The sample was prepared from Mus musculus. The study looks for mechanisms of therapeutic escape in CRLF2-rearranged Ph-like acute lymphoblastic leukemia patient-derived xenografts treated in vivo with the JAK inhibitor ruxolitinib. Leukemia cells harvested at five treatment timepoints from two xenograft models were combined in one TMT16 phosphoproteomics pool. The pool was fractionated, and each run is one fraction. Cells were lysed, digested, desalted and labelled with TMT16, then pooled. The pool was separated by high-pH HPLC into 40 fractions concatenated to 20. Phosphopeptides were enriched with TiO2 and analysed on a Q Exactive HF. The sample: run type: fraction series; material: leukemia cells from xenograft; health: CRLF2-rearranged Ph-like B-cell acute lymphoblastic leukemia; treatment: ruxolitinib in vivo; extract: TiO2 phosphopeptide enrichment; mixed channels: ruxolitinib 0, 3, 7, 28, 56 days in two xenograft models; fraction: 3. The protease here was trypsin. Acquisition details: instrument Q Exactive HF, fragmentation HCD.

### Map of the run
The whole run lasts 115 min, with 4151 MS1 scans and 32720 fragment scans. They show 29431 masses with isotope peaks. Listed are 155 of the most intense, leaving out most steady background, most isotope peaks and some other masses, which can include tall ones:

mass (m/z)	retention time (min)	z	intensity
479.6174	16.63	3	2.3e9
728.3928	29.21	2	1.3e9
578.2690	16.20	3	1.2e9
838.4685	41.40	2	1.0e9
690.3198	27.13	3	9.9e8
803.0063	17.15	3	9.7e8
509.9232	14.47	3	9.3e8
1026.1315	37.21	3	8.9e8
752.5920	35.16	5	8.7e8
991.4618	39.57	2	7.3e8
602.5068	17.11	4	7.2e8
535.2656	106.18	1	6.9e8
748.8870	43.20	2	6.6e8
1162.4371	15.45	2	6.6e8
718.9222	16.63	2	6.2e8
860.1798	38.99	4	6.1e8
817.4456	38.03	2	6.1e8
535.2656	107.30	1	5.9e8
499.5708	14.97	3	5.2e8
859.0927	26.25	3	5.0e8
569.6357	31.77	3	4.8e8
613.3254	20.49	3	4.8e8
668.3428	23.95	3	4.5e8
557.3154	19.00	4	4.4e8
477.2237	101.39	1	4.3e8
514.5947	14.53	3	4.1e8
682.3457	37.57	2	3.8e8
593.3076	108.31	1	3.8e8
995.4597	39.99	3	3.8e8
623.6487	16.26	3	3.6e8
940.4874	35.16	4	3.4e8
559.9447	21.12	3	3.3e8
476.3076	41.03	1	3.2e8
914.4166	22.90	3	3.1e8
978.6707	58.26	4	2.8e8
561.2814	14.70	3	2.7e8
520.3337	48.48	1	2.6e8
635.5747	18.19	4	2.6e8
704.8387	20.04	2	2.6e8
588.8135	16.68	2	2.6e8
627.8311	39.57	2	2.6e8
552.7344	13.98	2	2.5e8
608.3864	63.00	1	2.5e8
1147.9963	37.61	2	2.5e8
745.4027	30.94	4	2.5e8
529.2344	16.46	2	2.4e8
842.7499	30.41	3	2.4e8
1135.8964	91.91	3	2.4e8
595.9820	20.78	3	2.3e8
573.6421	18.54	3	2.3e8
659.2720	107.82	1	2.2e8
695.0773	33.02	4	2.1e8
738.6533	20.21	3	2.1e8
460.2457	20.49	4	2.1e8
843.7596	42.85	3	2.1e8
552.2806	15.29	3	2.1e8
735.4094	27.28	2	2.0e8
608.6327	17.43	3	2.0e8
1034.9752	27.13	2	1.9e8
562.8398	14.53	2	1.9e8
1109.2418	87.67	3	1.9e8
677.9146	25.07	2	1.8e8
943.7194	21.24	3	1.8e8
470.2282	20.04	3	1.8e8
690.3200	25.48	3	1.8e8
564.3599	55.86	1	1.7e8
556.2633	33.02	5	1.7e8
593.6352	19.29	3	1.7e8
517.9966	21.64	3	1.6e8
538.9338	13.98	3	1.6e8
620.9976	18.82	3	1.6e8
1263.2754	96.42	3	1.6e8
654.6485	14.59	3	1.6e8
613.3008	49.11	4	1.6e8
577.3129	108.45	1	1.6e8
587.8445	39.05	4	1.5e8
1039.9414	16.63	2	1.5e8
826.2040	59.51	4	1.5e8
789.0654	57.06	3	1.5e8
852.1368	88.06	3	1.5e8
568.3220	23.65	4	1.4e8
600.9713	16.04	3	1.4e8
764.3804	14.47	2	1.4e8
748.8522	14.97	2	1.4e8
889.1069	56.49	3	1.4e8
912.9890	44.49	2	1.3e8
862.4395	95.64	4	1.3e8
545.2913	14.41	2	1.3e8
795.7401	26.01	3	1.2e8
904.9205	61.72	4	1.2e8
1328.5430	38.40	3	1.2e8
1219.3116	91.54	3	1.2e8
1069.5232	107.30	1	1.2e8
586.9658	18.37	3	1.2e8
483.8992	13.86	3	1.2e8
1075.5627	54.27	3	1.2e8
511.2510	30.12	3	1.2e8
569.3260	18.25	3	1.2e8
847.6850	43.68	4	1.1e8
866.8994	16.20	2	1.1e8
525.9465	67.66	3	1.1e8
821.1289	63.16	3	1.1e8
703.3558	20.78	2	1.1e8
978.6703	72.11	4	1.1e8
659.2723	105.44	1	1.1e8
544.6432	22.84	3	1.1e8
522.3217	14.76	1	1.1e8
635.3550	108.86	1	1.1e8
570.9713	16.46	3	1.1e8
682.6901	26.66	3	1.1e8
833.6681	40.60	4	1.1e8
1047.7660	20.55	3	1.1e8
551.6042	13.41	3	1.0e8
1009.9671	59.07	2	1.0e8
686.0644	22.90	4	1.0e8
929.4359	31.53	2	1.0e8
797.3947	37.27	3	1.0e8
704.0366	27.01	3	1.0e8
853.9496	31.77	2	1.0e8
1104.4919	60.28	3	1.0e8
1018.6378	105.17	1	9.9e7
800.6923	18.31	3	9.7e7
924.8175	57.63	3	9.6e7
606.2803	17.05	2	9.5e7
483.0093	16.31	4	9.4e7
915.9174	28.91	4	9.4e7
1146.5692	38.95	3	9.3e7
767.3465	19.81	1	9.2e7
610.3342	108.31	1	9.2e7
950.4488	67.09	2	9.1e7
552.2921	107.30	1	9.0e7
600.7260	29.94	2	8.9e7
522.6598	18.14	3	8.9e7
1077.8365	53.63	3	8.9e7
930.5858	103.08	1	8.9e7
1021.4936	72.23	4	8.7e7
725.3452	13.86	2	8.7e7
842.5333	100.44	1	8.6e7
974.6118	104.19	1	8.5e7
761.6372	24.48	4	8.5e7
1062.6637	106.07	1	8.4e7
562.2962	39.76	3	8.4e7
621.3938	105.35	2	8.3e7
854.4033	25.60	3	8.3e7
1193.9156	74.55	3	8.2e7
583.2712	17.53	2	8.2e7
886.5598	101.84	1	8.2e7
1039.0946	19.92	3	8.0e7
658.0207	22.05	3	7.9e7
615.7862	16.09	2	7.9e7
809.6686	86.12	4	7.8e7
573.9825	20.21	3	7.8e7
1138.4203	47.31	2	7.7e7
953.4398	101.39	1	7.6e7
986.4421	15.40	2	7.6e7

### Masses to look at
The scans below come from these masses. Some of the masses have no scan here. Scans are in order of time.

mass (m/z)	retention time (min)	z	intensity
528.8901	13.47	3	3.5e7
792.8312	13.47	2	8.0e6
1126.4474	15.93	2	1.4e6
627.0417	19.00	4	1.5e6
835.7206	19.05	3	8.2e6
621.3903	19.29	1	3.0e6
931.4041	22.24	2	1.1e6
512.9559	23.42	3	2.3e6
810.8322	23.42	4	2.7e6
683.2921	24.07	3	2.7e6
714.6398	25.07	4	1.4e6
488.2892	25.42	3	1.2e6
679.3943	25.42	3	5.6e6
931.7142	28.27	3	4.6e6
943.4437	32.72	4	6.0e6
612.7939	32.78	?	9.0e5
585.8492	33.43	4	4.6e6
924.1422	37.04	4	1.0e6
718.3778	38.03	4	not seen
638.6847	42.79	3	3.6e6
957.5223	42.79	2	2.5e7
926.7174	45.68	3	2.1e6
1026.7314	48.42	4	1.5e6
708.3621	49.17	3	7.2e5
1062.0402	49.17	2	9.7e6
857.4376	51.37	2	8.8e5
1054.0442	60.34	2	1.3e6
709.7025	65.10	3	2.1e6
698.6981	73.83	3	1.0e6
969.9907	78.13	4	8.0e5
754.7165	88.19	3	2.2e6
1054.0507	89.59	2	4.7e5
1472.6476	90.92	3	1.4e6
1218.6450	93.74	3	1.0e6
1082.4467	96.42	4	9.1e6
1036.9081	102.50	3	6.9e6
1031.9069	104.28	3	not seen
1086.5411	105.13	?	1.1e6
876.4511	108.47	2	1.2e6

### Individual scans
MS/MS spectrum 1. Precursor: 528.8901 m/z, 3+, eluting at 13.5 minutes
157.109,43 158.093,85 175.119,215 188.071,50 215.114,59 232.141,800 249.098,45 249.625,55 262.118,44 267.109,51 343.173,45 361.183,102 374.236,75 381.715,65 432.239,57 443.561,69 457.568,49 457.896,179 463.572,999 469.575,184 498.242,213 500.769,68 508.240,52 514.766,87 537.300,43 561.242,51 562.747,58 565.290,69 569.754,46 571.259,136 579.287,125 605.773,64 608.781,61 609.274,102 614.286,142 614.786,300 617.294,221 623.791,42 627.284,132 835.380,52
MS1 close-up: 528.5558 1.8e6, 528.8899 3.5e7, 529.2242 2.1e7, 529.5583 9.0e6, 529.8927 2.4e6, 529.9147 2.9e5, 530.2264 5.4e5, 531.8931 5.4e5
Possible sequences:
#1 [+304.2071]-S[+79.9663]YS[+79.9663]REHEGR - probable, 95%
Assignments: 157.11 y(1)-H2O+; 158.09 y(1)-NH3+; 175.12 y(1)+; 215.11 y(2)-NH3+; 232.14 y(2)+; 249.63 y(4)++; 343.17 y(3)-H2O+; 361.18 y(3)+; 498.24 y(4)+; 508.24 y(8)-H3PO4++; 537.30 b(2)-H3PO4+; 609.27 y(5)-H2O+; 627.28 y(5)+

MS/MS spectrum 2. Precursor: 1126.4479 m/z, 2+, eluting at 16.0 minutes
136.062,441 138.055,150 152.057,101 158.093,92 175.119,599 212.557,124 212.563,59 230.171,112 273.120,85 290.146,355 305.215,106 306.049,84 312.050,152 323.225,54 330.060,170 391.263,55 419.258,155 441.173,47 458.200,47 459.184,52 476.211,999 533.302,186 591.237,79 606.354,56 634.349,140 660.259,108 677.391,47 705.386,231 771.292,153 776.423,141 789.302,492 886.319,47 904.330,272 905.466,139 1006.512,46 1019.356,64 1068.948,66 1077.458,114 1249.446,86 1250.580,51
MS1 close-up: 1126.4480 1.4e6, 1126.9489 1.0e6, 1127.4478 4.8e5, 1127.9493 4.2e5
Possible sequences:
#1 [+304.2071]-NNTAADTEDEES[+79.9663]DGEDR - likely, 75%
#2 [+304.2071]-NNTAADTEEDES[+79.9663]DGEDR - unlikely, 20%
Assignments (top candidate): 158.09 y(1)-NH3+; 175.12 y(1)+; 273.12 y(2)-NH3+; 290.15 y(2)+; 305.22 whole tag; 391.26 a(1)+; 419.26 b(1)+; 458.20 y(4)-H2O+; 459.18 y(4)-NH3+; 476.21 y(4)+; 533.30 b(2)+; 591.24 y(5)+; 606.35 a(3)+; 634.35 b(3)+; 660.26 y(6)-H3PO4+; 677.39 a(4)+; 705.39 b(4)+; 776.42 b(5)+; 789.30 y(7)-H3PO4+; 1077.46 parent-H3PO4++

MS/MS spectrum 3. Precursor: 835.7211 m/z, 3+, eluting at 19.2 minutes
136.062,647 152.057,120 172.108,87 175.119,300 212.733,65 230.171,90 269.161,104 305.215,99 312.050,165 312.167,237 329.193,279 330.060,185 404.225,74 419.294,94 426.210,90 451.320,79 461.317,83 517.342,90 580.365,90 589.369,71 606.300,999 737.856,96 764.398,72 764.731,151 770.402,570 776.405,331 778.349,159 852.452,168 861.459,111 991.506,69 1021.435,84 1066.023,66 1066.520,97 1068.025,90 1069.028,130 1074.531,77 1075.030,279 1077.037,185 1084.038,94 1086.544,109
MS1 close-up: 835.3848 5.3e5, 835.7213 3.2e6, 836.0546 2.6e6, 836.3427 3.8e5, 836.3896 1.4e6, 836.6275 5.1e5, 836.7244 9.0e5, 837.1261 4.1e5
Possible sequences:
#1 [+304.2071]-RK[+304.2071]AS[+79.9663]GS[+79.9663]ENEGDYNPGR - probable, 90%
Assignments: 175.12 y(1)+; 305.22 whole tag; 312.17 y(3)-NH3+; 329.19 y(3)+; 426.21 y(4)-NH3+; 461.32 b(1)+; 517.34 b(4)-H3PO4++; 606.30 y(5)+; 778.35 y(7)+; 1021.44 y(9)+

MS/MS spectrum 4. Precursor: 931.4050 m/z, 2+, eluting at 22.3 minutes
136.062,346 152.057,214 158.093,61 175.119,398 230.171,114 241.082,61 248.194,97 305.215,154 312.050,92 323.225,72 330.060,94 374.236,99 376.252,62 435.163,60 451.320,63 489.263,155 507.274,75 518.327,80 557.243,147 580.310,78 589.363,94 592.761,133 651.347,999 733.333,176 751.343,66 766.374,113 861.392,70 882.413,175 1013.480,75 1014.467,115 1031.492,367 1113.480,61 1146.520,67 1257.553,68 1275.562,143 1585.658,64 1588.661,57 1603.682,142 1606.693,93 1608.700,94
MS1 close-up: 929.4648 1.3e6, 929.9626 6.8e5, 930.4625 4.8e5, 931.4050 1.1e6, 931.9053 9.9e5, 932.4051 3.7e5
Possible sequences:
#1 [+304.2071]-S[+79.9663]DEDQHDAYLER - confident, 99%
Assignments: 158.09 y(1)-NH3+; 175.12 y(1)+; 305.22 whole tag; 489.26 b(2)-H3PO4+; 557.24 b(7)-H3PO4++; 580.31 y(4)+; 592.76 b(8)-H3PO4++; 651.35 y(5)+; 733.33 b(4)-H3PO4+; 766.37 y(6)+; 861.39 b(5)-H3PO4+; 882.41 parent-H3PO4++; 1013.48 y(8)-H2O+; 1014.47 y(8)-NH3+; 1031.49 y(8)+; 1113.48 b(7)-H3PO4+; 1146.52 y(9)+; 1257.55 y(10)-H2O+; 1275.56 y(10)+

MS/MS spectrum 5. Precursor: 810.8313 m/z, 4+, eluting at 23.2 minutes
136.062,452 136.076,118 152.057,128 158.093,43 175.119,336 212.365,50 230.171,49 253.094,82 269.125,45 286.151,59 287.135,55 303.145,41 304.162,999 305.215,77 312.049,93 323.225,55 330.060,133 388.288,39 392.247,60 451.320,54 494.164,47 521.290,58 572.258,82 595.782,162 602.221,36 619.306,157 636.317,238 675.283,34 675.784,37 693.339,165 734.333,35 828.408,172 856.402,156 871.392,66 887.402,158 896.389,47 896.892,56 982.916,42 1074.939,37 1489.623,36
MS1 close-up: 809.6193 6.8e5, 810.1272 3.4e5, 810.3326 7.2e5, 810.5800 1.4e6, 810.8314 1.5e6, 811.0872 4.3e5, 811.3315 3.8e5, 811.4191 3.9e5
Possible sequences:
#1 [+304.2071]-SEDGYHS[+79.9663]DGDYGEHDYRHDISDER isolated at M+2 - confident, 98%
Assignments: 136.08 immonium Y; 158.09 y(1)-NH3+; 175.12 y(1)+; 253.09 internal HD; 286.15 y(2)-H2O+; 287.14 y(2)-NH3+; 304.16 y(2)+; 305.22 whole tag; 392.25 b(1)+; 521.29 b(2)+; 572.26 internal HDYR; 595.78 y(9)++; 619.31 y(5)+; 636.32 b(3)+; 675.28 b(10)-H3PO4++; 675.78 b(10)-H3PO4++ isotope; 693.34 b(4)+; 734.33 y(6)+; 828.41 a(5)+; 856.40 b(5)+; 871.39 y(7)+; 896.39 y(14)++; 896.89 y(14)++ isotope

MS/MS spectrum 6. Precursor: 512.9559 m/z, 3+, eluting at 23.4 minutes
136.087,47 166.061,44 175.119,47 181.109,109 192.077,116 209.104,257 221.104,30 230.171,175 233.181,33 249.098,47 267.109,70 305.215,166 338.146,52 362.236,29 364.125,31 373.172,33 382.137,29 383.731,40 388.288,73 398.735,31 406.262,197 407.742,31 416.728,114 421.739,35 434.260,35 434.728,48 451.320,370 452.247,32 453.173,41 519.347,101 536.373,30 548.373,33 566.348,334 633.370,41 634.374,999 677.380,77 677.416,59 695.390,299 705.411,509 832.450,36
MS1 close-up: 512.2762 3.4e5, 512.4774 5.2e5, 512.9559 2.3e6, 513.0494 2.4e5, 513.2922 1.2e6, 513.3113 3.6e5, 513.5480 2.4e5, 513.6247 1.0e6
Possible sequences:
#1 [+304.2071]-TLDAHEDK[+304.2071] - confident, 99%
Assignments: 181.11 internal AH-CO; 209.10 internal AH; 249.10 internal HE-H2O; 267.11 internal HE; 305.22 whole tag; 338.15 internal AHE; 364.13 internal HED-H2O; 382.14 internal HED; 406.26 b(1)+; 416.73 y(4)++; 421.74 b(5)++; 451.32 y(1)+; 452.25 y(5)++; 453.17 internal DAHE; 519.35 b(2)+; 566.35 y(2)+; 634.37 b(3)+; 677.38 y(3)-H2O+; 677.42 a(4)+; 695.39 y(3)+; 705.41 b(4)+; 832.45 y(4)+

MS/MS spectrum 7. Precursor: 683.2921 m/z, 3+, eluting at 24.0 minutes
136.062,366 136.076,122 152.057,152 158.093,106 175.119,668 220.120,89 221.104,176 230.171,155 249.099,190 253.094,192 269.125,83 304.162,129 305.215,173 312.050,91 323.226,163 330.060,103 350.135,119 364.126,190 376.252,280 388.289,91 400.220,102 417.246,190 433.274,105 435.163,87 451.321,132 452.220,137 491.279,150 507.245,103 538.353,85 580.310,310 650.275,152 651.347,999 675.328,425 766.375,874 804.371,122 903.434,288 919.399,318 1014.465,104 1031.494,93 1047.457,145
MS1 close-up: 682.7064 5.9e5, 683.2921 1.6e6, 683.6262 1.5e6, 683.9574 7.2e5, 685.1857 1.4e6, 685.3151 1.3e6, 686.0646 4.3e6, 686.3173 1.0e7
Against scan 4, this peptide measures about 186.06 Da heavier. The peaks in common include that scan's y(1)+, y(4)+, y(5)+, y(6)+ and y(8)+.
Possible sequences:
#1 [+304.2071]-ADS[+79.9663]DEDQHDAYLER - confident, 99%
Assignments: 136.08 immonium Y; 158.09 y(1)-NH3+; 175.12 y(1)+; 253.09 internal HD; 304.16 y(2)+; 305.22 whole tag; 350.14 internal DAY; 376.25 b(1)+; 400.22 y(3)-NH3+; 417.25 y(3)+; 452.22 y(7)++; 491.28 b(2)+; 507.25 y(8)-H2O++; 580.31 y(4)+; 650.28 b(9)-H3PO4++; 651.35 y(5)+; 675.33 b(4)-H3PO4+; 766.38 y(6)+; 804.37 b(5)-H3PO4+; 903.43 y(7)+; 919.40 b(6)-H3PO4+; 1014.47 y(8)-NH3+; 1031.49 y(8)+; 1047.46 b(7)-H3PO4+

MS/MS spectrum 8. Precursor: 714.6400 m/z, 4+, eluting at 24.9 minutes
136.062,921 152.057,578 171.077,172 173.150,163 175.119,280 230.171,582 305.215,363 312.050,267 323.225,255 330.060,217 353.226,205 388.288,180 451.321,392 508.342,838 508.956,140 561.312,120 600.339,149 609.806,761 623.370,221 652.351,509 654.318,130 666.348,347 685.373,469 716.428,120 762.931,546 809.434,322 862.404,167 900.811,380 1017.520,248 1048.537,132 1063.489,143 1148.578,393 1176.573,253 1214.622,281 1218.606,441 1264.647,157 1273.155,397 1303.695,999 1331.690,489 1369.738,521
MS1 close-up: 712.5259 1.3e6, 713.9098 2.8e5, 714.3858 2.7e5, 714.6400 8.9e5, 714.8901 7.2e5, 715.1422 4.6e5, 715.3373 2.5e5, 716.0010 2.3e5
Possible sequences:
#1 [+304.2071]-GERGEAGSP[+15.9949]GIP[+15.9949]GP[+15.9949]K[+304.2071]GEDGK[+304.2071] - possible, 40%
Assignments: 305.22 whole tag; 451.32 y(1)+; 508.34 y(2)+; 508.96 y(9)+++; 609.81 b(10)++; 623.37 y(3)+; 666.35 b(11)++; 716.43 internal P[+15.9949]GP[+15.9949]K[+304.2071]; 762.93 y(9)++; 809.43 y(5)+; 1048.54 b(8)+; 1218.61 b(10)+; 1303.70 a(11)+; 1331.69 b(11)+

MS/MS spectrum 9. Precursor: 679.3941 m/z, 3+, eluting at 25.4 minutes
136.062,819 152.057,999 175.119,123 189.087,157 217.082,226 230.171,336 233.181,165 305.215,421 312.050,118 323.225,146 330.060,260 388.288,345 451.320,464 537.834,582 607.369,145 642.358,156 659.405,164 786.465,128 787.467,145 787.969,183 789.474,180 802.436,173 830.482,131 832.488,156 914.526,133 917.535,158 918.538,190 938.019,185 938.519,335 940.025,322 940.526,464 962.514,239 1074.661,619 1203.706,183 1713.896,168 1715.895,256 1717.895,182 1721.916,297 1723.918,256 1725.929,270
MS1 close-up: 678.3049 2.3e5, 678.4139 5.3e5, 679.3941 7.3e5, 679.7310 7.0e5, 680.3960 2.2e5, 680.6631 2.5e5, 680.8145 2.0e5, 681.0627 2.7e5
Possible sequences:
#1 SESPK[+304.2071]EPEQLRK[+304.2071] - likely, 75%
Assignments: 189.09 a(2)+; 217.08 b(2)+; 305.22 whole tag; 451.32 y(1)+; 537.83 y(6)++; 607.37 y(10)+++; 659.41 internal PK[+304.2071]E; 962.51 b(6)+; 1074.66 y(6)+; 1203.71 y(7)+

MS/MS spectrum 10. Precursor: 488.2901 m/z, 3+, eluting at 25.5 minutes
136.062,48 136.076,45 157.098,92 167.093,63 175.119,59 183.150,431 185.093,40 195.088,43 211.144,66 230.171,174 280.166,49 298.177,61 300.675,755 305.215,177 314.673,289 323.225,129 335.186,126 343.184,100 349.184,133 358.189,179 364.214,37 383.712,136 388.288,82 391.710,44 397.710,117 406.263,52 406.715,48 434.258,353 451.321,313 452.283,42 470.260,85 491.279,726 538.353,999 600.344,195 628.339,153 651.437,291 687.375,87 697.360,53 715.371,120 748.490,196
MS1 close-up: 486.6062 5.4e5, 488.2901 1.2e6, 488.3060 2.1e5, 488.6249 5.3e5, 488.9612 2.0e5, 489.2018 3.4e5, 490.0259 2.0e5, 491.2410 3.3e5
Possible sequences:
#1 [+304.2071]-EGHSPLSK[+304.2071] - confident, 99%
Assignments: 157.10 internal SP-CO; 167.09 internal GH-CO; 183.15 internal PL-CO; 185.09 internal SP; 195.09 internal GH; 211.14 internal PL; 280.17 internal SPL-H2O; 298.18 internal SPL; 305.22 whole tag; 314.67 b(3)++; 349.18 b(4)-H2O++; 358.19 b(4)++; 397.71 b(5)-H2O++; 406.26 a(1)+; 406.72 b(5)++; 434.26 b(1)+; 451.32 y(1)+; 491.28 b(2)+; 538.35 y(2)+; 600.34 a(3)+; 628.34 b(3)+; 651.44 y(3)+; 687.38 a(4)+; 697.36 b(4)-H2O+; 715.37 b(4)+; 748.49 y(4)+

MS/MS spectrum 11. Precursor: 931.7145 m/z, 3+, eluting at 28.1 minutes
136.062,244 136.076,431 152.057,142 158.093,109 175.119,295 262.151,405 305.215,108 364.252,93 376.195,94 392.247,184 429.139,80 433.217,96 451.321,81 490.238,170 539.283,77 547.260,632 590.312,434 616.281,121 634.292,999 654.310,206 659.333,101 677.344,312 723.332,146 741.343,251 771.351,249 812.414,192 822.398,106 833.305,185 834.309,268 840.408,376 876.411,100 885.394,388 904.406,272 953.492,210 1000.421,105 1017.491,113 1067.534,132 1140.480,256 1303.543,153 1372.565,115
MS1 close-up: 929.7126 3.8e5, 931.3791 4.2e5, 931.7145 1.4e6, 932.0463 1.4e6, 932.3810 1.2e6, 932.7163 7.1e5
Possible sequences:
#1 [+304.2071]-SM[+15.9949]DSYLNQS[+79.9663]YGM[+15.9949]DNHSGGGGGSR - likely, 75%
#2 [+304.2071]-SM[+15.9949]DSYLNQSY[+79.9663]GM[+15.9949]DNHSGGGGGSR - unlikely, 25%
Assignments (top candidate): 136.08 immonium Y; 158.09 y(1)-NH3+; 175.12 y(1)+; 262.15 y(2)+; 305.22 whole tag; 364.25 a(1)+; 376.20 y(4)+; 392.25 b(1)+; 433.22 y(5)+; 490.24 y(6)+; 539.28 b(2)+; 547.26 y(7)+; 590.31 b(3)-CH4SO+; 616.28 y(8)-H2O+; 634.29 y(8)+; 654.31 b(3)+; 677.34 b(4)-CH4SO+; 723.33 b(4)-H2O+; 741.34 b(4)+; 771.35 y(9)+; 840.41 b(5)-CH4SO+; 876.41 a(5)+; 885.39 y(10)+; 904.41 b(5)+; 953.49 b(6)-CH4SO+; 1000.42 y(11)+; 1017.49 b(6)+; 1067.53 b(7)-CH4SO+; 1140.48 y(13)-CH4SO+; 1303.54 y(14)-CH4SO+

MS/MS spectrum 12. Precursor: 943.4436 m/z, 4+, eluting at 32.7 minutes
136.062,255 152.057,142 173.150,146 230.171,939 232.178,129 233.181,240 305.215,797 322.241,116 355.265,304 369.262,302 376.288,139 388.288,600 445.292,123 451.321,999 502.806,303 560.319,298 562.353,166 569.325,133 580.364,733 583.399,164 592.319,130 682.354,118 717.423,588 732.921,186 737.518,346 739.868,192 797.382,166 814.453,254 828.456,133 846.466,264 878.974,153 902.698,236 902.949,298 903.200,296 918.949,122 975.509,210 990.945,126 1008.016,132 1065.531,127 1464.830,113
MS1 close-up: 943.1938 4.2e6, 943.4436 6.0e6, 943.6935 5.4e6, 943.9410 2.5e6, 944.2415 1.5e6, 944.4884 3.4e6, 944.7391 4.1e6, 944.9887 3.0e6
Possible sequences:
#1 [+304.2071]-RM[+15.9949]VGGGLQS[+79.9663]AQAS[+79.9663]VPTEEELSSTEEHEK[+304.2071] - unlikely, 20%
#2 [+304.2071]-RM[+15.9949]VGGGLQS[+79.9663]AQAS[+79.9663]VPTEEELSSTEEEHK[+304.2071] - unlikely, 15%
#3 [+304.2071]-RM[+15.9949]VGGGLQSAQAS[+79.9663]VPT[+79.9663]EEELSSTEEEHK[+304.2071] - unlikely, 10%
#4 [+304.2071]-RM[+15.9949]VGGGLQS[+79.9663]AQASVPT[+79.9663]EEELSSTEEEHK[+304.2071] - unlikely, 10%
Assignments (top candidate): 305.22 whole tag; 451.32 y(1)+; 560.32 b(8)++; 562.35 y(2)-H2O+; 580.36 y(2)+; 682.35 y(9)++; 717.42 y(3)+; 828.46 y(4)-H2O+; 846.47 y(4)+; 918.95 parent-H3PO4++++; 975.51 y(5)+

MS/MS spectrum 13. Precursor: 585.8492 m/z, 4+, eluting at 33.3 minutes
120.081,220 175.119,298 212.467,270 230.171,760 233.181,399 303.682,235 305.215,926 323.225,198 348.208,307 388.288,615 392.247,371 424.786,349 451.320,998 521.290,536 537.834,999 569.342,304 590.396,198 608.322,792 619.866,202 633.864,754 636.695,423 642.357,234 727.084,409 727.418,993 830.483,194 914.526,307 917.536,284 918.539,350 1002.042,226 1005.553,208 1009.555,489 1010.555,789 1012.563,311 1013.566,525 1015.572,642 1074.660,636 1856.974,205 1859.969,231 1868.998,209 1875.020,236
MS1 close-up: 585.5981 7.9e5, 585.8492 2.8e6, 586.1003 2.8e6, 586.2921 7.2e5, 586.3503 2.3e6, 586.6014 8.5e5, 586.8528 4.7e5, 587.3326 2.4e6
Possible sequences:
#1 [+304.2071]-SESPK[+304.2071]EPEQLRK[+304.2071] - confident, 99%
Assignments: 305.22 whole tag; 392.25 b(1)+; 424.79 y(4)++; 451.32 y(1)+; 521.29 b(2)+; 537.83 y(6)++; 569.34 b(5)++; 590.40 y(2)-NH3+; 608.32 b(3)+; 633.86 b(6)++; 1013.57 internal PK[+304.2071]EPEQ; 1074.66 y(6)+

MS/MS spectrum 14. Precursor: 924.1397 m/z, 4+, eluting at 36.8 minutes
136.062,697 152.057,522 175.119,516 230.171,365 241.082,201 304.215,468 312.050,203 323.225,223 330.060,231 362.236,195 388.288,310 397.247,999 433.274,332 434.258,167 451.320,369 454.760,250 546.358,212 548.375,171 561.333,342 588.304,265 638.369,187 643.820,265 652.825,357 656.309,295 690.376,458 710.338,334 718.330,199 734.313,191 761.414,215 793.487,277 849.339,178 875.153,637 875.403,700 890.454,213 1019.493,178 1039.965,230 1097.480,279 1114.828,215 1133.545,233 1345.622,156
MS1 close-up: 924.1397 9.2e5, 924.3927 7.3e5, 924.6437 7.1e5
Possible sequences:
#1 [+304.2071]-GAQEAEENPDADREFDDES[+79.9663]S[+79.9663]EDGEK[+304.2071]R - confident, 99%
Assignments: 175.12 y(1)+; 304.22 y(2)++; 362.24 b(1)+; 397.25 y(4)++; 433.27 b(2)+; 454.76 y(5)++; 561.33 b(3)+; 690.38 b(4)+; 761.41 b(5)+; 793.49 y(4)+; 890.45 b(6)+; 1019.49 b(7)+; 1039.97 b(16)++; 1097.48 b(17)++; 1133.55 b(8)+; 1345.62 b(10)+

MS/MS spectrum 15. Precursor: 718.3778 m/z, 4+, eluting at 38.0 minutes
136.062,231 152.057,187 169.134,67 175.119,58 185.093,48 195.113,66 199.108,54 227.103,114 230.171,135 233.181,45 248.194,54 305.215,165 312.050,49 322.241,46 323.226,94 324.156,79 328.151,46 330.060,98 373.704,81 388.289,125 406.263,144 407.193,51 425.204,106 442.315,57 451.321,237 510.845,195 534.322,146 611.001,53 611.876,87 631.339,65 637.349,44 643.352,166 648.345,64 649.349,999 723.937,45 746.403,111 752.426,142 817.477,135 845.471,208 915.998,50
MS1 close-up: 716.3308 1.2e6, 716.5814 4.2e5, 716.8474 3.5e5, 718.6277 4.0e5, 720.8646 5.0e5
Possible sequences:
#1 [+304.2071]-TQDPVPPETPS[+79.9663]DSDHK[+304.2071]K[+304.2071] - likely, 75%
#2 [+304.2071]-TQDPVPPET[+79.9663]PSDSDHK[+304.2071]K[+304.2071] - unlikely, 20%
Assignments (top candidate): 195.11 internal PP; 199.11 internal TP; 227.10 internal PE; 305.22 whole tag; 324.16 internal PPE; 328.15 internal PET; 406.26 b(1)+; 425.20 internal PPET; 442.32 y(2)++; 451.32 y(1)+; 510.85 y(3)++; 534.32 b(2)+; 611.88 y(5)++; 631.34 b(3)-H2O+; 649.35 b(3)+; 746.40 b(4)+; 752.43 y(8)-H3PO4++; 817.48 a(5)+; 845.47 b(5)+; 916.00 y(11)-H3PO4++

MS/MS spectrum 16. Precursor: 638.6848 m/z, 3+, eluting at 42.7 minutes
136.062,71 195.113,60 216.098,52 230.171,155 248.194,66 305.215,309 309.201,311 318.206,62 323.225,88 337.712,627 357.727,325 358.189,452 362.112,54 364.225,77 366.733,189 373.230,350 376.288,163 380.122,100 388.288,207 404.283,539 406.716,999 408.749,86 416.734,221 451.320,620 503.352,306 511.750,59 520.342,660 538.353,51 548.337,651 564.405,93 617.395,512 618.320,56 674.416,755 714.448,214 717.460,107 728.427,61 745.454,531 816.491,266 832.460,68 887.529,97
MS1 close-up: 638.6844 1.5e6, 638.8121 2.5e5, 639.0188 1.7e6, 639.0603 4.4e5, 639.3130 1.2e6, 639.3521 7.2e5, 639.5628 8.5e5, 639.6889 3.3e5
Possible sequences:
#1 [+304.2071]-VVNGAAASQPPS[+79.9663]K[+304.2071] - probable, 95%
Assignments: 195.11 internal PP; 216.10 internal SQ; 305.22 whole tag; 309.20 y(3)-H3PO4++; 357.73 y(4)-H3PO4++; 358.19 y(3)++; 362.11 internal PPS[+79.9663]; 376.29 a(1)+; 404.28 b(1)+; 406.72 y(4)++; 451.32 y(1)+; 503.35 b(2)+; 520.34 y(2)-H3PO4+; 617.40 b(3)+; 618.32 y(2)+; 674.42 b(4)+; 714.45 y(4)-H3PO4+; 717.46 a(5)+; 728.43 b(5)-NH3+; 745.45 b(5)+; 816.49 b(6)+; 887.53 b(7)+

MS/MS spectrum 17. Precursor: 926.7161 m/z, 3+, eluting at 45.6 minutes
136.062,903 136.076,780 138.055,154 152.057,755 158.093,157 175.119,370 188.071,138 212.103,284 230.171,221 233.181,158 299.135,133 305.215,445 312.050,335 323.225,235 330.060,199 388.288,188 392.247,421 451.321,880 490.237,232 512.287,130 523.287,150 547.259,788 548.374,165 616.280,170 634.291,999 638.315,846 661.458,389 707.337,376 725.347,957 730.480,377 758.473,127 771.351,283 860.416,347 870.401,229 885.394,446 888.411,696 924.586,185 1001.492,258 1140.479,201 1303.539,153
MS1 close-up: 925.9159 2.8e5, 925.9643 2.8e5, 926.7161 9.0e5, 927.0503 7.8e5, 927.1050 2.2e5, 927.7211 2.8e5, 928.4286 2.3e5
Possible sequences:
#1 [+304.2071]-SMDSYLNQS[+79.9663]YGM[+15.9949]DNHSGGGGGSR isolated at M+1 - likely, 80%
#2 [+304.2071]-SMDSYLNQSY[+79.9663]GM[+15.9949]DNHSGGGGGSR isolated at M+1 - unlikely, 15%
Assignments (top candidate): 136.08 immonium Y; 158.09 y(1)-NH3+; 175.12 y(1)+; 305.22 whole tag; 392.25 b(1)+; 490.24 y(6)+; 523.29 b(2)+; 547.26 y(7)+; 616.28 y(8)-H2O+; 634.29 y(8)+; 638.32 b(3)+; 707.34 b(4)-H2O+; 725.35 b(4)+; 771.35 y(9)+; 860.42 a(5)+; 870.40 b(5)-H2O+; 885.39 y(10)+; 888.41 b(5)+; 1001.49 b(6)+; 1140.48 y(13)-CH4SO+; 1303.54 y(14)-CH4SO+

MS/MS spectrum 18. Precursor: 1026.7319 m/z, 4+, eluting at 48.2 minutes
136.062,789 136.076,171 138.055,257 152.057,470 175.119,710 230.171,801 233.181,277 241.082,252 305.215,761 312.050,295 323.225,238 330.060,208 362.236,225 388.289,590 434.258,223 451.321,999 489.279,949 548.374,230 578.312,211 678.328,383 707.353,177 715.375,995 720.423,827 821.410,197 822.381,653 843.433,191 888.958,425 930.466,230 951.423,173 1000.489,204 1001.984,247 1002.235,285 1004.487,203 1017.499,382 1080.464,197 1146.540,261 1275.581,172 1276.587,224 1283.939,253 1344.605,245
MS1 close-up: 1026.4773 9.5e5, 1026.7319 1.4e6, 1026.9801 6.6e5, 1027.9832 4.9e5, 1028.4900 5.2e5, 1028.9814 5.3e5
Possible sequences:
#1 [+304.2071]-GSEEDEEEK[+304.2071]LEDDDK[+304.2071]S[+79.9663]EESSQPEGAVSR isolated at M+1 - confident, 99%
Assignments: 175.12 y(1)+; 305.22 whole tag; 362.24 b(1)+; 489.28 y(5)+; 578.31 b(3)+; 707.35 b(4)+; 715.38 y(7)+; 821.41 b(9)++; 822.38 b(5)+; 843.43 y(8)+; 888.96 y(14)-H3PO4++; 930.47 y(9)+; 951.42 b(6)+; 1001.98 parent-H3PO4++++; 1002.24 parent-H3PO4++++ isotope; 1017.50 y(10)+; 1080.46 b(7)+; 1146.54 y(11)+; 1275.58 y(12)+; 1276.59 y(12)+ isotope; 1344.61 y(13)-H3PO4+

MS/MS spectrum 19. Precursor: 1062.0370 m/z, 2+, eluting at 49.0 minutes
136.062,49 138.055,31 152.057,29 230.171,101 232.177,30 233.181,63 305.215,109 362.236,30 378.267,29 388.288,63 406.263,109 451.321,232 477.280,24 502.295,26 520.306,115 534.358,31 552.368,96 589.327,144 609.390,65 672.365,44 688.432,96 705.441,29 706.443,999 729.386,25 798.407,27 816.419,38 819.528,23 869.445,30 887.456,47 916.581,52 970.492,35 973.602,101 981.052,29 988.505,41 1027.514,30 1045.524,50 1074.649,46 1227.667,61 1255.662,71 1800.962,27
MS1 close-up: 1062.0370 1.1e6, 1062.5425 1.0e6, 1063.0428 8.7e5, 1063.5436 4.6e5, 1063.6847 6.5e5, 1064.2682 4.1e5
Possible sequences:
#1 [+304.2071]-TNS[+79.9663]M[+15.9949]GSATGPLPGTK[+304.2071] - probable, 90%
#2 [+304.2071]-TNSM[+15.9949]GS[+79.9663]ATGPLPGTK[+304.2071] - unlikely, 10%
Assignments (top candidate): 305.22 whole tag; 378.27 a(1)+; 406.26 b(1)+; 451.32 y(1)+; 502.30 b(2)-H2O+; 520.31 b(2)+; 534.36 y(2)-H2O+; 552.37 y(2)+; 589.33 b(3)-H3PO4+; 609.39 y(3)+; 688.43 y(4)-H2O+; 706.44 y(4)+; 819.53 y(5)+; 916.58 y(6)+; 973.60 y(7)+; 1074.65 y(8)+

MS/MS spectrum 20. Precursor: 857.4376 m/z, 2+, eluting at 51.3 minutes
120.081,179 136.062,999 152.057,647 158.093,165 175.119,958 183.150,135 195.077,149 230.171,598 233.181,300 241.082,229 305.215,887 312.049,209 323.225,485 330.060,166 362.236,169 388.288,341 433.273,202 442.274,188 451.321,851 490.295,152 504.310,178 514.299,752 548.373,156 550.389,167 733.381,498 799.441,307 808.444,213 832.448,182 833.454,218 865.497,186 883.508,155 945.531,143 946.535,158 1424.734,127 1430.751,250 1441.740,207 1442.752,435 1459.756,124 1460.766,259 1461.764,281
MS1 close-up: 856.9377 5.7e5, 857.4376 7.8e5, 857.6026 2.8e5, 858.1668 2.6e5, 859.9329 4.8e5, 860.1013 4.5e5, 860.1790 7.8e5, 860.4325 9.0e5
Possible sequences:
#1 [+304.2071]-GQQDVLSS[+79.9663]PLER isolated at M+1 - likely, 75%
#2 [+304.2071]-GQQDVLS[+79.9663]SPLER isolated at M+1 - unlikely, 10%
Assignments (top candidate): 158.09 y(1)-NH3+; 175.12 y(1)+; 305.22 whole tag; 362.24 b(1)+; 490.30 b(2)+; 514.30 y(4)+; 733.38 b(4)+; 832.45 b(5)+; 833.45 b(5)+ isotope; 945.53 b(6)+; 946.54 b(6)+ isotope

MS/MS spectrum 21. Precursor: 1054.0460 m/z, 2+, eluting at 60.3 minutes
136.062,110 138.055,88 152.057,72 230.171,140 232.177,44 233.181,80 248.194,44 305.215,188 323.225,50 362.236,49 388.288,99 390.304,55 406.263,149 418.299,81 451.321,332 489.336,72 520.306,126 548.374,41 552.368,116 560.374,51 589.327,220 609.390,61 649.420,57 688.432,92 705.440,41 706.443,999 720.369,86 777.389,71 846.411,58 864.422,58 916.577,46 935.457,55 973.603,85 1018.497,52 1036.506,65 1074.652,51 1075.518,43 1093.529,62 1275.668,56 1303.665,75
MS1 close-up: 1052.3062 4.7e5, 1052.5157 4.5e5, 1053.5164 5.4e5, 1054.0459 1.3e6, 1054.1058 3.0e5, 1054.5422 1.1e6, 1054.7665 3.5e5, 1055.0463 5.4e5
Relative to scan 19, this peptide measures about 15.98 Da lighter. Shared peaks include that scan's b(2)+, y(1)+, y(2)+, y(3)+, y(4)+, y(6)+, y(7)+ and y(8)+.
Possible sequences:
#1 [+304.2071]-TNS[+79.9663]MGSATGPLPGTK[+304.2071] - probable, 95%
Assignments: 305.22 whole tag; 406.26 b(1)+; 451.32 y(1)+; 520.31 b(2)+; 552.37 y(2)+; 589.33 b(3)-H3PO4+; 609.39 y(3)+; 688.43 y(4)-H2O+; 706.44 y(4)+; 720.37 b(4)-H3PO4+; 777.39 b(5)-H3PO4+; 864.42 b(6)-H3PO4+; 916.58 y(6)+; 935.46 b(7)-H3PO4+; 973.60 y(7)+; 1036.51 b(8)-H3PO4+; 1074.65 y(8)+; 1093.53 b(9)-H3PO4+; 1303.67 b(11)-H3PO4+

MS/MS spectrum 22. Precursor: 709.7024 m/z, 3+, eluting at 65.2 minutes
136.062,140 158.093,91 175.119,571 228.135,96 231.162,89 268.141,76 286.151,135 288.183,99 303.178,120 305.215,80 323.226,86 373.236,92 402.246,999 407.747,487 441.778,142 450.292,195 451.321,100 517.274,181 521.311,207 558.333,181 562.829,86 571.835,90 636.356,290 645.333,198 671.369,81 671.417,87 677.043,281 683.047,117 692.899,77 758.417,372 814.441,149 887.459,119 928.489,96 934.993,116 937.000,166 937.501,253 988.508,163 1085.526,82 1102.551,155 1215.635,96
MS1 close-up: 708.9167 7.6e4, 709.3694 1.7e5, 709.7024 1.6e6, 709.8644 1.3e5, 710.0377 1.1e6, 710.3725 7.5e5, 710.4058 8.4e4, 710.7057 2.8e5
Possible sequences:
#1 [+304.2071]-RNLGS[+79.9663]INTELQDVQR - confident, 99%
Assignments: 158.09 y(1)-NH3+; 175.12 y(1)+; 228.14 internal NL; 231.16 b(1)++; 286.15 y(2)-NH3+; 288.18 b(2)++; 303.18 y(2)+; 305.22 whole tag; 373.24 b(4)++; 402.25 y(3)+; 407.75 b(5)-H3PO4++; 517.27 y(4)+; 521.31 b(7)-H3PO4++; 558.33 b(2)-NH3+; 571.84 b(8)-H3PO4++; 636.36 b(9)-H3PO4++; 645.33 y(5)+; 671.42 b(3)-NH3+; 677.04 parent-H3PO4+++; 692.90 b(10)-H3PO4++; 758.42 y(6)+; 814.44 b(12)-H3PO4++; 887.46 y(7)+; 988.51 y(8)+; 1085.53 y(9)-NH3+; 1102.55 y(9)+; 1215.64 y(10)+

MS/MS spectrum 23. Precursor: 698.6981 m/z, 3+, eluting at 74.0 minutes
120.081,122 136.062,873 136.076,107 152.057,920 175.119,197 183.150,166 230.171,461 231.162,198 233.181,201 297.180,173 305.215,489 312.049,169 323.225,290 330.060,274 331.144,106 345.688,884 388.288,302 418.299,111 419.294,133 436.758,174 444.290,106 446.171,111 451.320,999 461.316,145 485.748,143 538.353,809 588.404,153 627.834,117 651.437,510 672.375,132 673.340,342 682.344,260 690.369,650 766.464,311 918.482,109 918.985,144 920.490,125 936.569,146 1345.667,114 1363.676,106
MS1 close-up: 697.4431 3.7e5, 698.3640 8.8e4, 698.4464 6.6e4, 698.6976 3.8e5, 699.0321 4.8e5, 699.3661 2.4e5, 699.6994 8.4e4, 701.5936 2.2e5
Possible sequences:
#1 [+304.2071]-RC[+57.0215]S[+79.9663]PLC[+57.0215]GLDLSK[+304.2071] - confident, 99%
Assignments: 231.16 b(1)++; 305.22 whole tag; 331.14 internal LC[+57.0215]G; 345.69 b(3)-H3PO4++; 446.17 internal C[+57.0215]GLD; 451.32 y(1)+; 461.32 b(1)+; 538.35 y(2)+; 651.44 y(3)+; 673.34 b(9)-H3PO4++; 690.37 b(3)-H3PO4+; 766.46 y(4)+; 936.57 y(6)+; 1345.67 b(9)-H3PO4+

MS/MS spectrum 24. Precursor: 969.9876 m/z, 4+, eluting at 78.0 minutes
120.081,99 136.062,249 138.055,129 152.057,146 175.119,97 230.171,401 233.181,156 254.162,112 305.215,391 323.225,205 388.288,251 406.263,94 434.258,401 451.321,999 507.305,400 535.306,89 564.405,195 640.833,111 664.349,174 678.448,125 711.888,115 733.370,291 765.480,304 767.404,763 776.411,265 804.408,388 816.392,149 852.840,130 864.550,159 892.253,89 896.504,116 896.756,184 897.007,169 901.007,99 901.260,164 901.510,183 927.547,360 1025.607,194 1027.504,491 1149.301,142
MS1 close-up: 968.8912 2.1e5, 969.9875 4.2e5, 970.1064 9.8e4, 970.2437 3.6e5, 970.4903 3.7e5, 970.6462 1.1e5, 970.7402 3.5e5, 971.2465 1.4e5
Possible sequences:
#1 [+304.2071]-ETES[+79.9663]APGS[+79.9663]PRAVT[+79.9663]PVPTK[+304.2071]TEEVSNLK[+304.2071] - probable, 85%
Assignments: 254.16 internal PR; 305.22 whole tag; 406.26 a(1)+; 434.26 b(1)+; 451.32 y(1)+; 535.31 b(2)+; 564.41 y(2)+; 664.35 b(3)+; 678.45 y(3)+; 733.37 b(4)-H3PO4+; 765.48 y(4)+; 804.41 b(5)-H3PO4+; 864.55 y(5)+; 927.55 y(11)++; 1025.61 y(13)++

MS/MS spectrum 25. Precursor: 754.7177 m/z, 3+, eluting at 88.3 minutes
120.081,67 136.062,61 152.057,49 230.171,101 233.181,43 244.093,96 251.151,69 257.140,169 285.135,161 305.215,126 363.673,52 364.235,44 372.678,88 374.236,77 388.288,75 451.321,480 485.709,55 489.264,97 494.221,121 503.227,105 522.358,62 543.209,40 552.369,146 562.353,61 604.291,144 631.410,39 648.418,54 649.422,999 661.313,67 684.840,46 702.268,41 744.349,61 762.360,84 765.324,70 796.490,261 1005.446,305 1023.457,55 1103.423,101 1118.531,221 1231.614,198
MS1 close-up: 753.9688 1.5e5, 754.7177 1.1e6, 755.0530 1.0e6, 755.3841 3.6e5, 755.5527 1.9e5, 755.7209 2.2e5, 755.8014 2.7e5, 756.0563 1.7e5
Possible sequences:
#1 [+304.2071]-S[+79.9663]DDGTQDLLHFPTK[+304.2071] - confident, 99%
Assignments: 120.08 immonium F; 244.09 internal QD; 251.15 internal LH; 257.14 internal HF-CO; 285.14 internal HF; 305.22 whole tag; 364.24 internal LLH; 451.32 y(1)+; 489.26 b(2)-H3PO4+; 552.37 y(2)+; 604.29 b(3)-H3PO4+; 631.41 y(3)-H2O+; 649.42 y(3)+; 661.31 b(4)-H3PO4+; 684.84 b(10)-H3PO4++; 702.27 b(3)+; 762.36 b(5)-H3PO4+; 796.49 y(4)+; 1005.45 b(7)-H3PO4+; 1103.42 b(7)+; 1118.53 b(8)-H3PO4+; 1231.61 b(9)-H3PO4+

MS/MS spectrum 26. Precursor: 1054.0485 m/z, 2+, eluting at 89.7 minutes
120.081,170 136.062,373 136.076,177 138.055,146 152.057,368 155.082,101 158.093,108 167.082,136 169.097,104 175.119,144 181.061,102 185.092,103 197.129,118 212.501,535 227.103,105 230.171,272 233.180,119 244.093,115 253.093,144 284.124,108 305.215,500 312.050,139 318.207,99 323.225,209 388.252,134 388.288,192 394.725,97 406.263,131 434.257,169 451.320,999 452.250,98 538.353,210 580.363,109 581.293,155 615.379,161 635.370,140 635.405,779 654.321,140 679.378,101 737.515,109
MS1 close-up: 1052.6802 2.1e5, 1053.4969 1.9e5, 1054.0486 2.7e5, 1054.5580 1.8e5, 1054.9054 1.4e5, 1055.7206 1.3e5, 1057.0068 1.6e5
Possible sequences:
#1 [+304.2071]-TTQITQYLAEAGYTSR - possible, 60%
Assignments: 136.08 immonium Y; 158.09 y(1)-NH3+; 175.12 y(1)+; 305.22 whole tag; 406.26 b(1)+; 635.37 b(3)+; 654.32 y(6)+

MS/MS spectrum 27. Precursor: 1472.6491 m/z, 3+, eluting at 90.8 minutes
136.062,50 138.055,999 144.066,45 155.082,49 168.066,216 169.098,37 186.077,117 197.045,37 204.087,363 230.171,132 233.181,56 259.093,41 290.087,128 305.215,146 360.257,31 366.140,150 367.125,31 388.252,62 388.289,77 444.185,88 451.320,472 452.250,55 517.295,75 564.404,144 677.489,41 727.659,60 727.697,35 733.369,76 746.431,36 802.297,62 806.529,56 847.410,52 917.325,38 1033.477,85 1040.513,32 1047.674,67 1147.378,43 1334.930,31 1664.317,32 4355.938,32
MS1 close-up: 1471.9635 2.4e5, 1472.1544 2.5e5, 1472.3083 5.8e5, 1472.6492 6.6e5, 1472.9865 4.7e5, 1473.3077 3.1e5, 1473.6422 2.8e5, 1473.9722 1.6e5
Possible sequences: unidentified

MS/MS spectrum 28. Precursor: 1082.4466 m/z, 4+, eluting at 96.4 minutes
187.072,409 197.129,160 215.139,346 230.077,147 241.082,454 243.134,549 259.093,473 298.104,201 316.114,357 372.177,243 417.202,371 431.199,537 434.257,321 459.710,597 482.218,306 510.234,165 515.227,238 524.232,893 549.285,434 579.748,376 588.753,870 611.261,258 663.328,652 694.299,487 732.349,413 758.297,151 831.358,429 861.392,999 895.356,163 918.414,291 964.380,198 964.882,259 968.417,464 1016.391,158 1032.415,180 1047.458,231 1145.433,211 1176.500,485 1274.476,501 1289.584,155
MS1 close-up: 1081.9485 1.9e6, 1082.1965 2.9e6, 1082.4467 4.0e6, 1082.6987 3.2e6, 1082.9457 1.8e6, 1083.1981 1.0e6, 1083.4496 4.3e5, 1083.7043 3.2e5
Possible sequences: unidentified

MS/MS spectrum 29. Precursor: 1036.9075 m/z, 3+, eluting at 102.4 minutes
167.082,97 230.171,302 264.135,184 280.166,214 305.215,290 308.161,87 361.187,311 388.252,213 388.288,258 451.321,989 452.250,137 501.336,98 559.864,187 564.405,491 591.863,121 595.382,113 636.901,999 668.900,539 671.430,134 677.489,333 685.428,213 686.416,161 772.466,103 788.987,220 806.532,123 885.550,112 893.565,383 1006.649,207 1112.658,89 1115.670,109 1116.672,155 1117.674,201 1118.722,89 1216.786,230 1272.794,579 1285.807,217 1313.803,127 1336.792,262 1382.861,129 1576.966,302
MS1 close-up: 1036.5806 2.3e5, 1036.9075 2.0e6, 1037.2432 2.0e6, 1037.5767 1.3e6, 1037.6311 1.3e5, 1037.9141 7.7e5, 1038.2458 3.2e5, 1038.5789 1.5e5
Possible sequences:
#1 [+304.2071]-M[+15.9949]LGQK[+304.2071]AT[+79.9663]PPPS[+79.9663]PLLSELLK[+304.2071] - confident, 99%
Assignments: 305.22 whole tag; 451.32 y(1)+; 452.25 b(1)+; 501.34 b(2)-CH4SO+; 564.41 y(2)+; 591.86 b(5)++; 668.90 b(7)-H3PO4++; 677.49 y(3)+; 686.42 b(4)-CH4SO+; 788.99 y(12)-H3PO4++; 806.53 y(4)+; 893.57 y(5)+; 1006.65 y(6)+; 1118.72 b(5)-CH4SO+; 1216.79 y(8)+; 1285.81 y(9)-H3PO4+; 1336.79 b(7)-H3PO4+; 1382.86 y(10)-H3PO4+; 1576.97 y(12)-H3PO4+

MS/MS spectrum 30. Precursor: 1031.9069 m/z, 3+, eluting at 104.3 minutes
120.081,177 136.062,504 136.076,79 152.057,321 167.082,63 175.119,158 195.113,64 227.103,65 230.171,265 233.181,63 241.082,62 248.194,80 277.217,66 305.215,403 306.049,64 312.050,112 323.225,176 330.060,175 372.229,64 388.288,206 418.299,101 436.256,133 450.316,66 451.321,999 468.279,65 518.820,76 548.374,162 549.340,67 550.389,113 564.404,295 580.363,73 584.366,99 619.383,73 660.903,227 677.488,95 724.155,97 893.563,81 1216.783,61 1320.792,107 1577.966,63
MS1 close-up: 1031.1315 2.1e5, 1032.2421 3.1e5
Possible sequences:
#1 [+304.2071]-MLGQK[+304.2071]AT[+79.9663]PPPS[+79.9663]PLLSELLK[+304.2071] isolated at M+1 - confident, 99%
Assignments: 305.22 whole tag; 436.26 b(1)+; 451.32 y(1)+; 549.34 b(2)+; 564.40 y(2)+; 619.38 b(6)++; 660.90 b(7)-H3PO4++; 677.49 y(3)+; 893.56 y(5)+; 1216.78 y(8)+; 1320.79 b(7)-H3PO4+

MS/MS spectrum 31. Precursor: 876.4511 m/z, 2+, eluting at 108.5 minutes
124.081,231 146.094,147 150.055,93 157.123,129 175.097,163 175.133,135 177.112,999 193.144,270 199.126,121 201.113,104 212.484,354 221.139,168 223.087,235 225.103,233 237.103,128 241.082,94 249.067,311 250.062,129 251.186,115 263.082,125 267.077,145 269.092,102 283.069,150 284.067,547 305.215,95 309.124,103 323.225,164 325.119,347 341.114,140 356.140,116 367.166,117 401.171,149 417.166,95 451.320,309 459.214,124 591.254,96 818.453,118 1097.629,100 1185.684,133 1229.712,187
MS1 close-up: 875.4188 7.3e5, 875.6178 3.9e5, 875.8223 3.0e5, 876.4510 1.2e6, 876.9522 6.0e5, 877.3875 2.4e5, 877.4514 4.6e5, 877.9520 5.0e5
Possible sequences: none found

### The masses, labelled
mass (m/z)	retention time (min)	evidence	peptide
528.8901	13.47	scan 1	[+304.2071]-S[+79.9663]YS[+79.9663]REHEGR
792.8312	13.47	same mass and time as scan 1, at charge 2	[+304.2071]-S[+79.9663]YS[+79.9663]REHEGR
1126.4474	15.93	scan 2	[+304.2071]-NNTAADTEDEES[+79.9663]DGEDR (uncertain)
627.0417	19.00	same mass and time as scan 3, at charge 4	[+304.2071]-RK[+304.2071]AS[+79.9663]GS[+79.9663]ENEGDYNPGR
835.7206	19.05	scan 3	[+304.2071]-RK[+304.2071]AS[+79.9663]GS[+79.9663]ENEGDYNPGR
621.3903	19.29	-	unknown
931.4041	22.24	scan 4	[+304.2071]-S[+79.9663]DEDQHDAYLER
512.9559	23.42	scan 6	[+304.2071]-TLDAHEDK[+304.2071]
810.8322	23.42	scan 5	[+304.2071]-SEDGYHS[+79.9663]DGDYGEHDYRHDISDER isolated at M+2
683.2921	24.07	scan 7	[+304.2071]-ADS[+79.9663]DEDQHDAYLER
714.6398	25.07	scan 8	[+304.2071]-GERGEAGSP[+15.9949]GIP[+15.9949]GP[+15.9949]K[+304.2071]GEDGK[+304.2071] (only a guess)
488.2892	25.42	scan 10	[+304.2071]-EGHSPLSK[+304.2071]
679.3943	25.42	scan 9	SESPK[+304.2071]EPEQLRK[+304.2071] (uncertain)
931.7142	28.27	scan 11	[+304.2071]-SM[+15.9949]DSYLNQS[+79.9663]YGM[+15.9949]DNHSGGGGGSR (site uncertain)
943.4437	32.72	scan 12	[+304.2071]-RM[+15.9949]VGGGLQS[+79.9663]AQAS[+79.9663]VPTEEELSSTEEHEK[+304.2071] (only a guess)
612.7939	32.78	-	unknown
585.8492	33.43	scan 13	[+304.2071]-SESPK[+304.2071]EPEQLRK[+304.2071]
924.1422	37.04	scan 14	[+304.2071]-GAQEAEENPDADREFDDES[+79.9663]S[+79.9663]EDGEK[+304.2071]R
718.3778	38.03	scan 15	[+304.2071]-TQDPVPPETPS[+79.9663]DSDHK[+304.2071]K[+304.2071] (site uncertain)
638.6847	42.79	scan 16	[+304.2071]-VVNGAAASQPPS[+79.9663]K[+304.2071]
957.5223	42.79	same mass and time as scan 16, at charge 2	[+304.2071]-VVNGAAASQPPS[+79.9663]K[+304.2071]
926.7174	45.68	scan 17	[+304.2071]-SMDSYLNQS[+79.9663]YGM[+15.9949]DNHSGGGGGSR isolated at M+1 (site uncertain)
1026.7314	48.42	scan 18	[+304.2071]-GSEEDEEEK[+304.2071]LEDDDK[+304.2071]S[+79.9663]EESSQPEGAVSR isolated at M+1
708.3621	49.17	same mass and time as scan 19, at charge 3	[+304.2071]-TNS[+79.9663]M[+15.9949]GSATGPLPGTK[+304.2071] (site uncertain)
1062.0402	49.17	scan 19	[+304.2071]-TNS[+79.9663]M[+15.9949]GSATGPLPGTK[+304.2071] (site uncertain)
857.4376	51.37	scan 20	[+304.2071]-GQQDVLSS[+79.9663]PLER isolated at M+1 (site uncertain)
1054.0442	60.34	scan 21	[+304.2071]-TNS[+79.9663]MGSATGPLPGTK[+304.2071]
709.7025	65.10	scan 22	[+304.2071]-RNLGS[+79.9663]INTELQDVQR
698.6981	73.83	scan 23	[+304.2071]-RC[+57.0215]S[+79.9663]PLC[+57.0215]GLDLSK[+304.2071]
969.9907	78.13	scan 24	[+304.2071]-ETES[+79.9663]APGS[+79.9663]PRAVT[+79.9663]PVPTK[+304.2071]TEEVSNLK[+304.2071]
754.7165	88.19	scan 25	[+304.2071]-S[+79.9663]DDGTQDLLHFPTK[+304.2071]
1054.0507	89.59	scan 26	[+304.2071]-TTQITQYLAEAGYTSR (uncertain)
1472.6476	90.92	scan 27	unknown
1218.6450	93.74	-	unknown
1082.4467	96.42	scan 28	unknown
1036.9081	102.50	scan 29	[+304.2071]-M[+15.9949]LGQK[+304.2071]AT[+79.9663]PPPS[+79.9663]PLLSELLK[+304.2071]
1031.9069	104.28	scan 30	[+304.2071]-MLGQK[+304.2071]AT[+79.9663]PPPS[+79.9663]PLLSELLK[+304.2071] isolated at M+1
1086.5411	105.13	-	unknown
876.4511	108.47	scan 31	unknown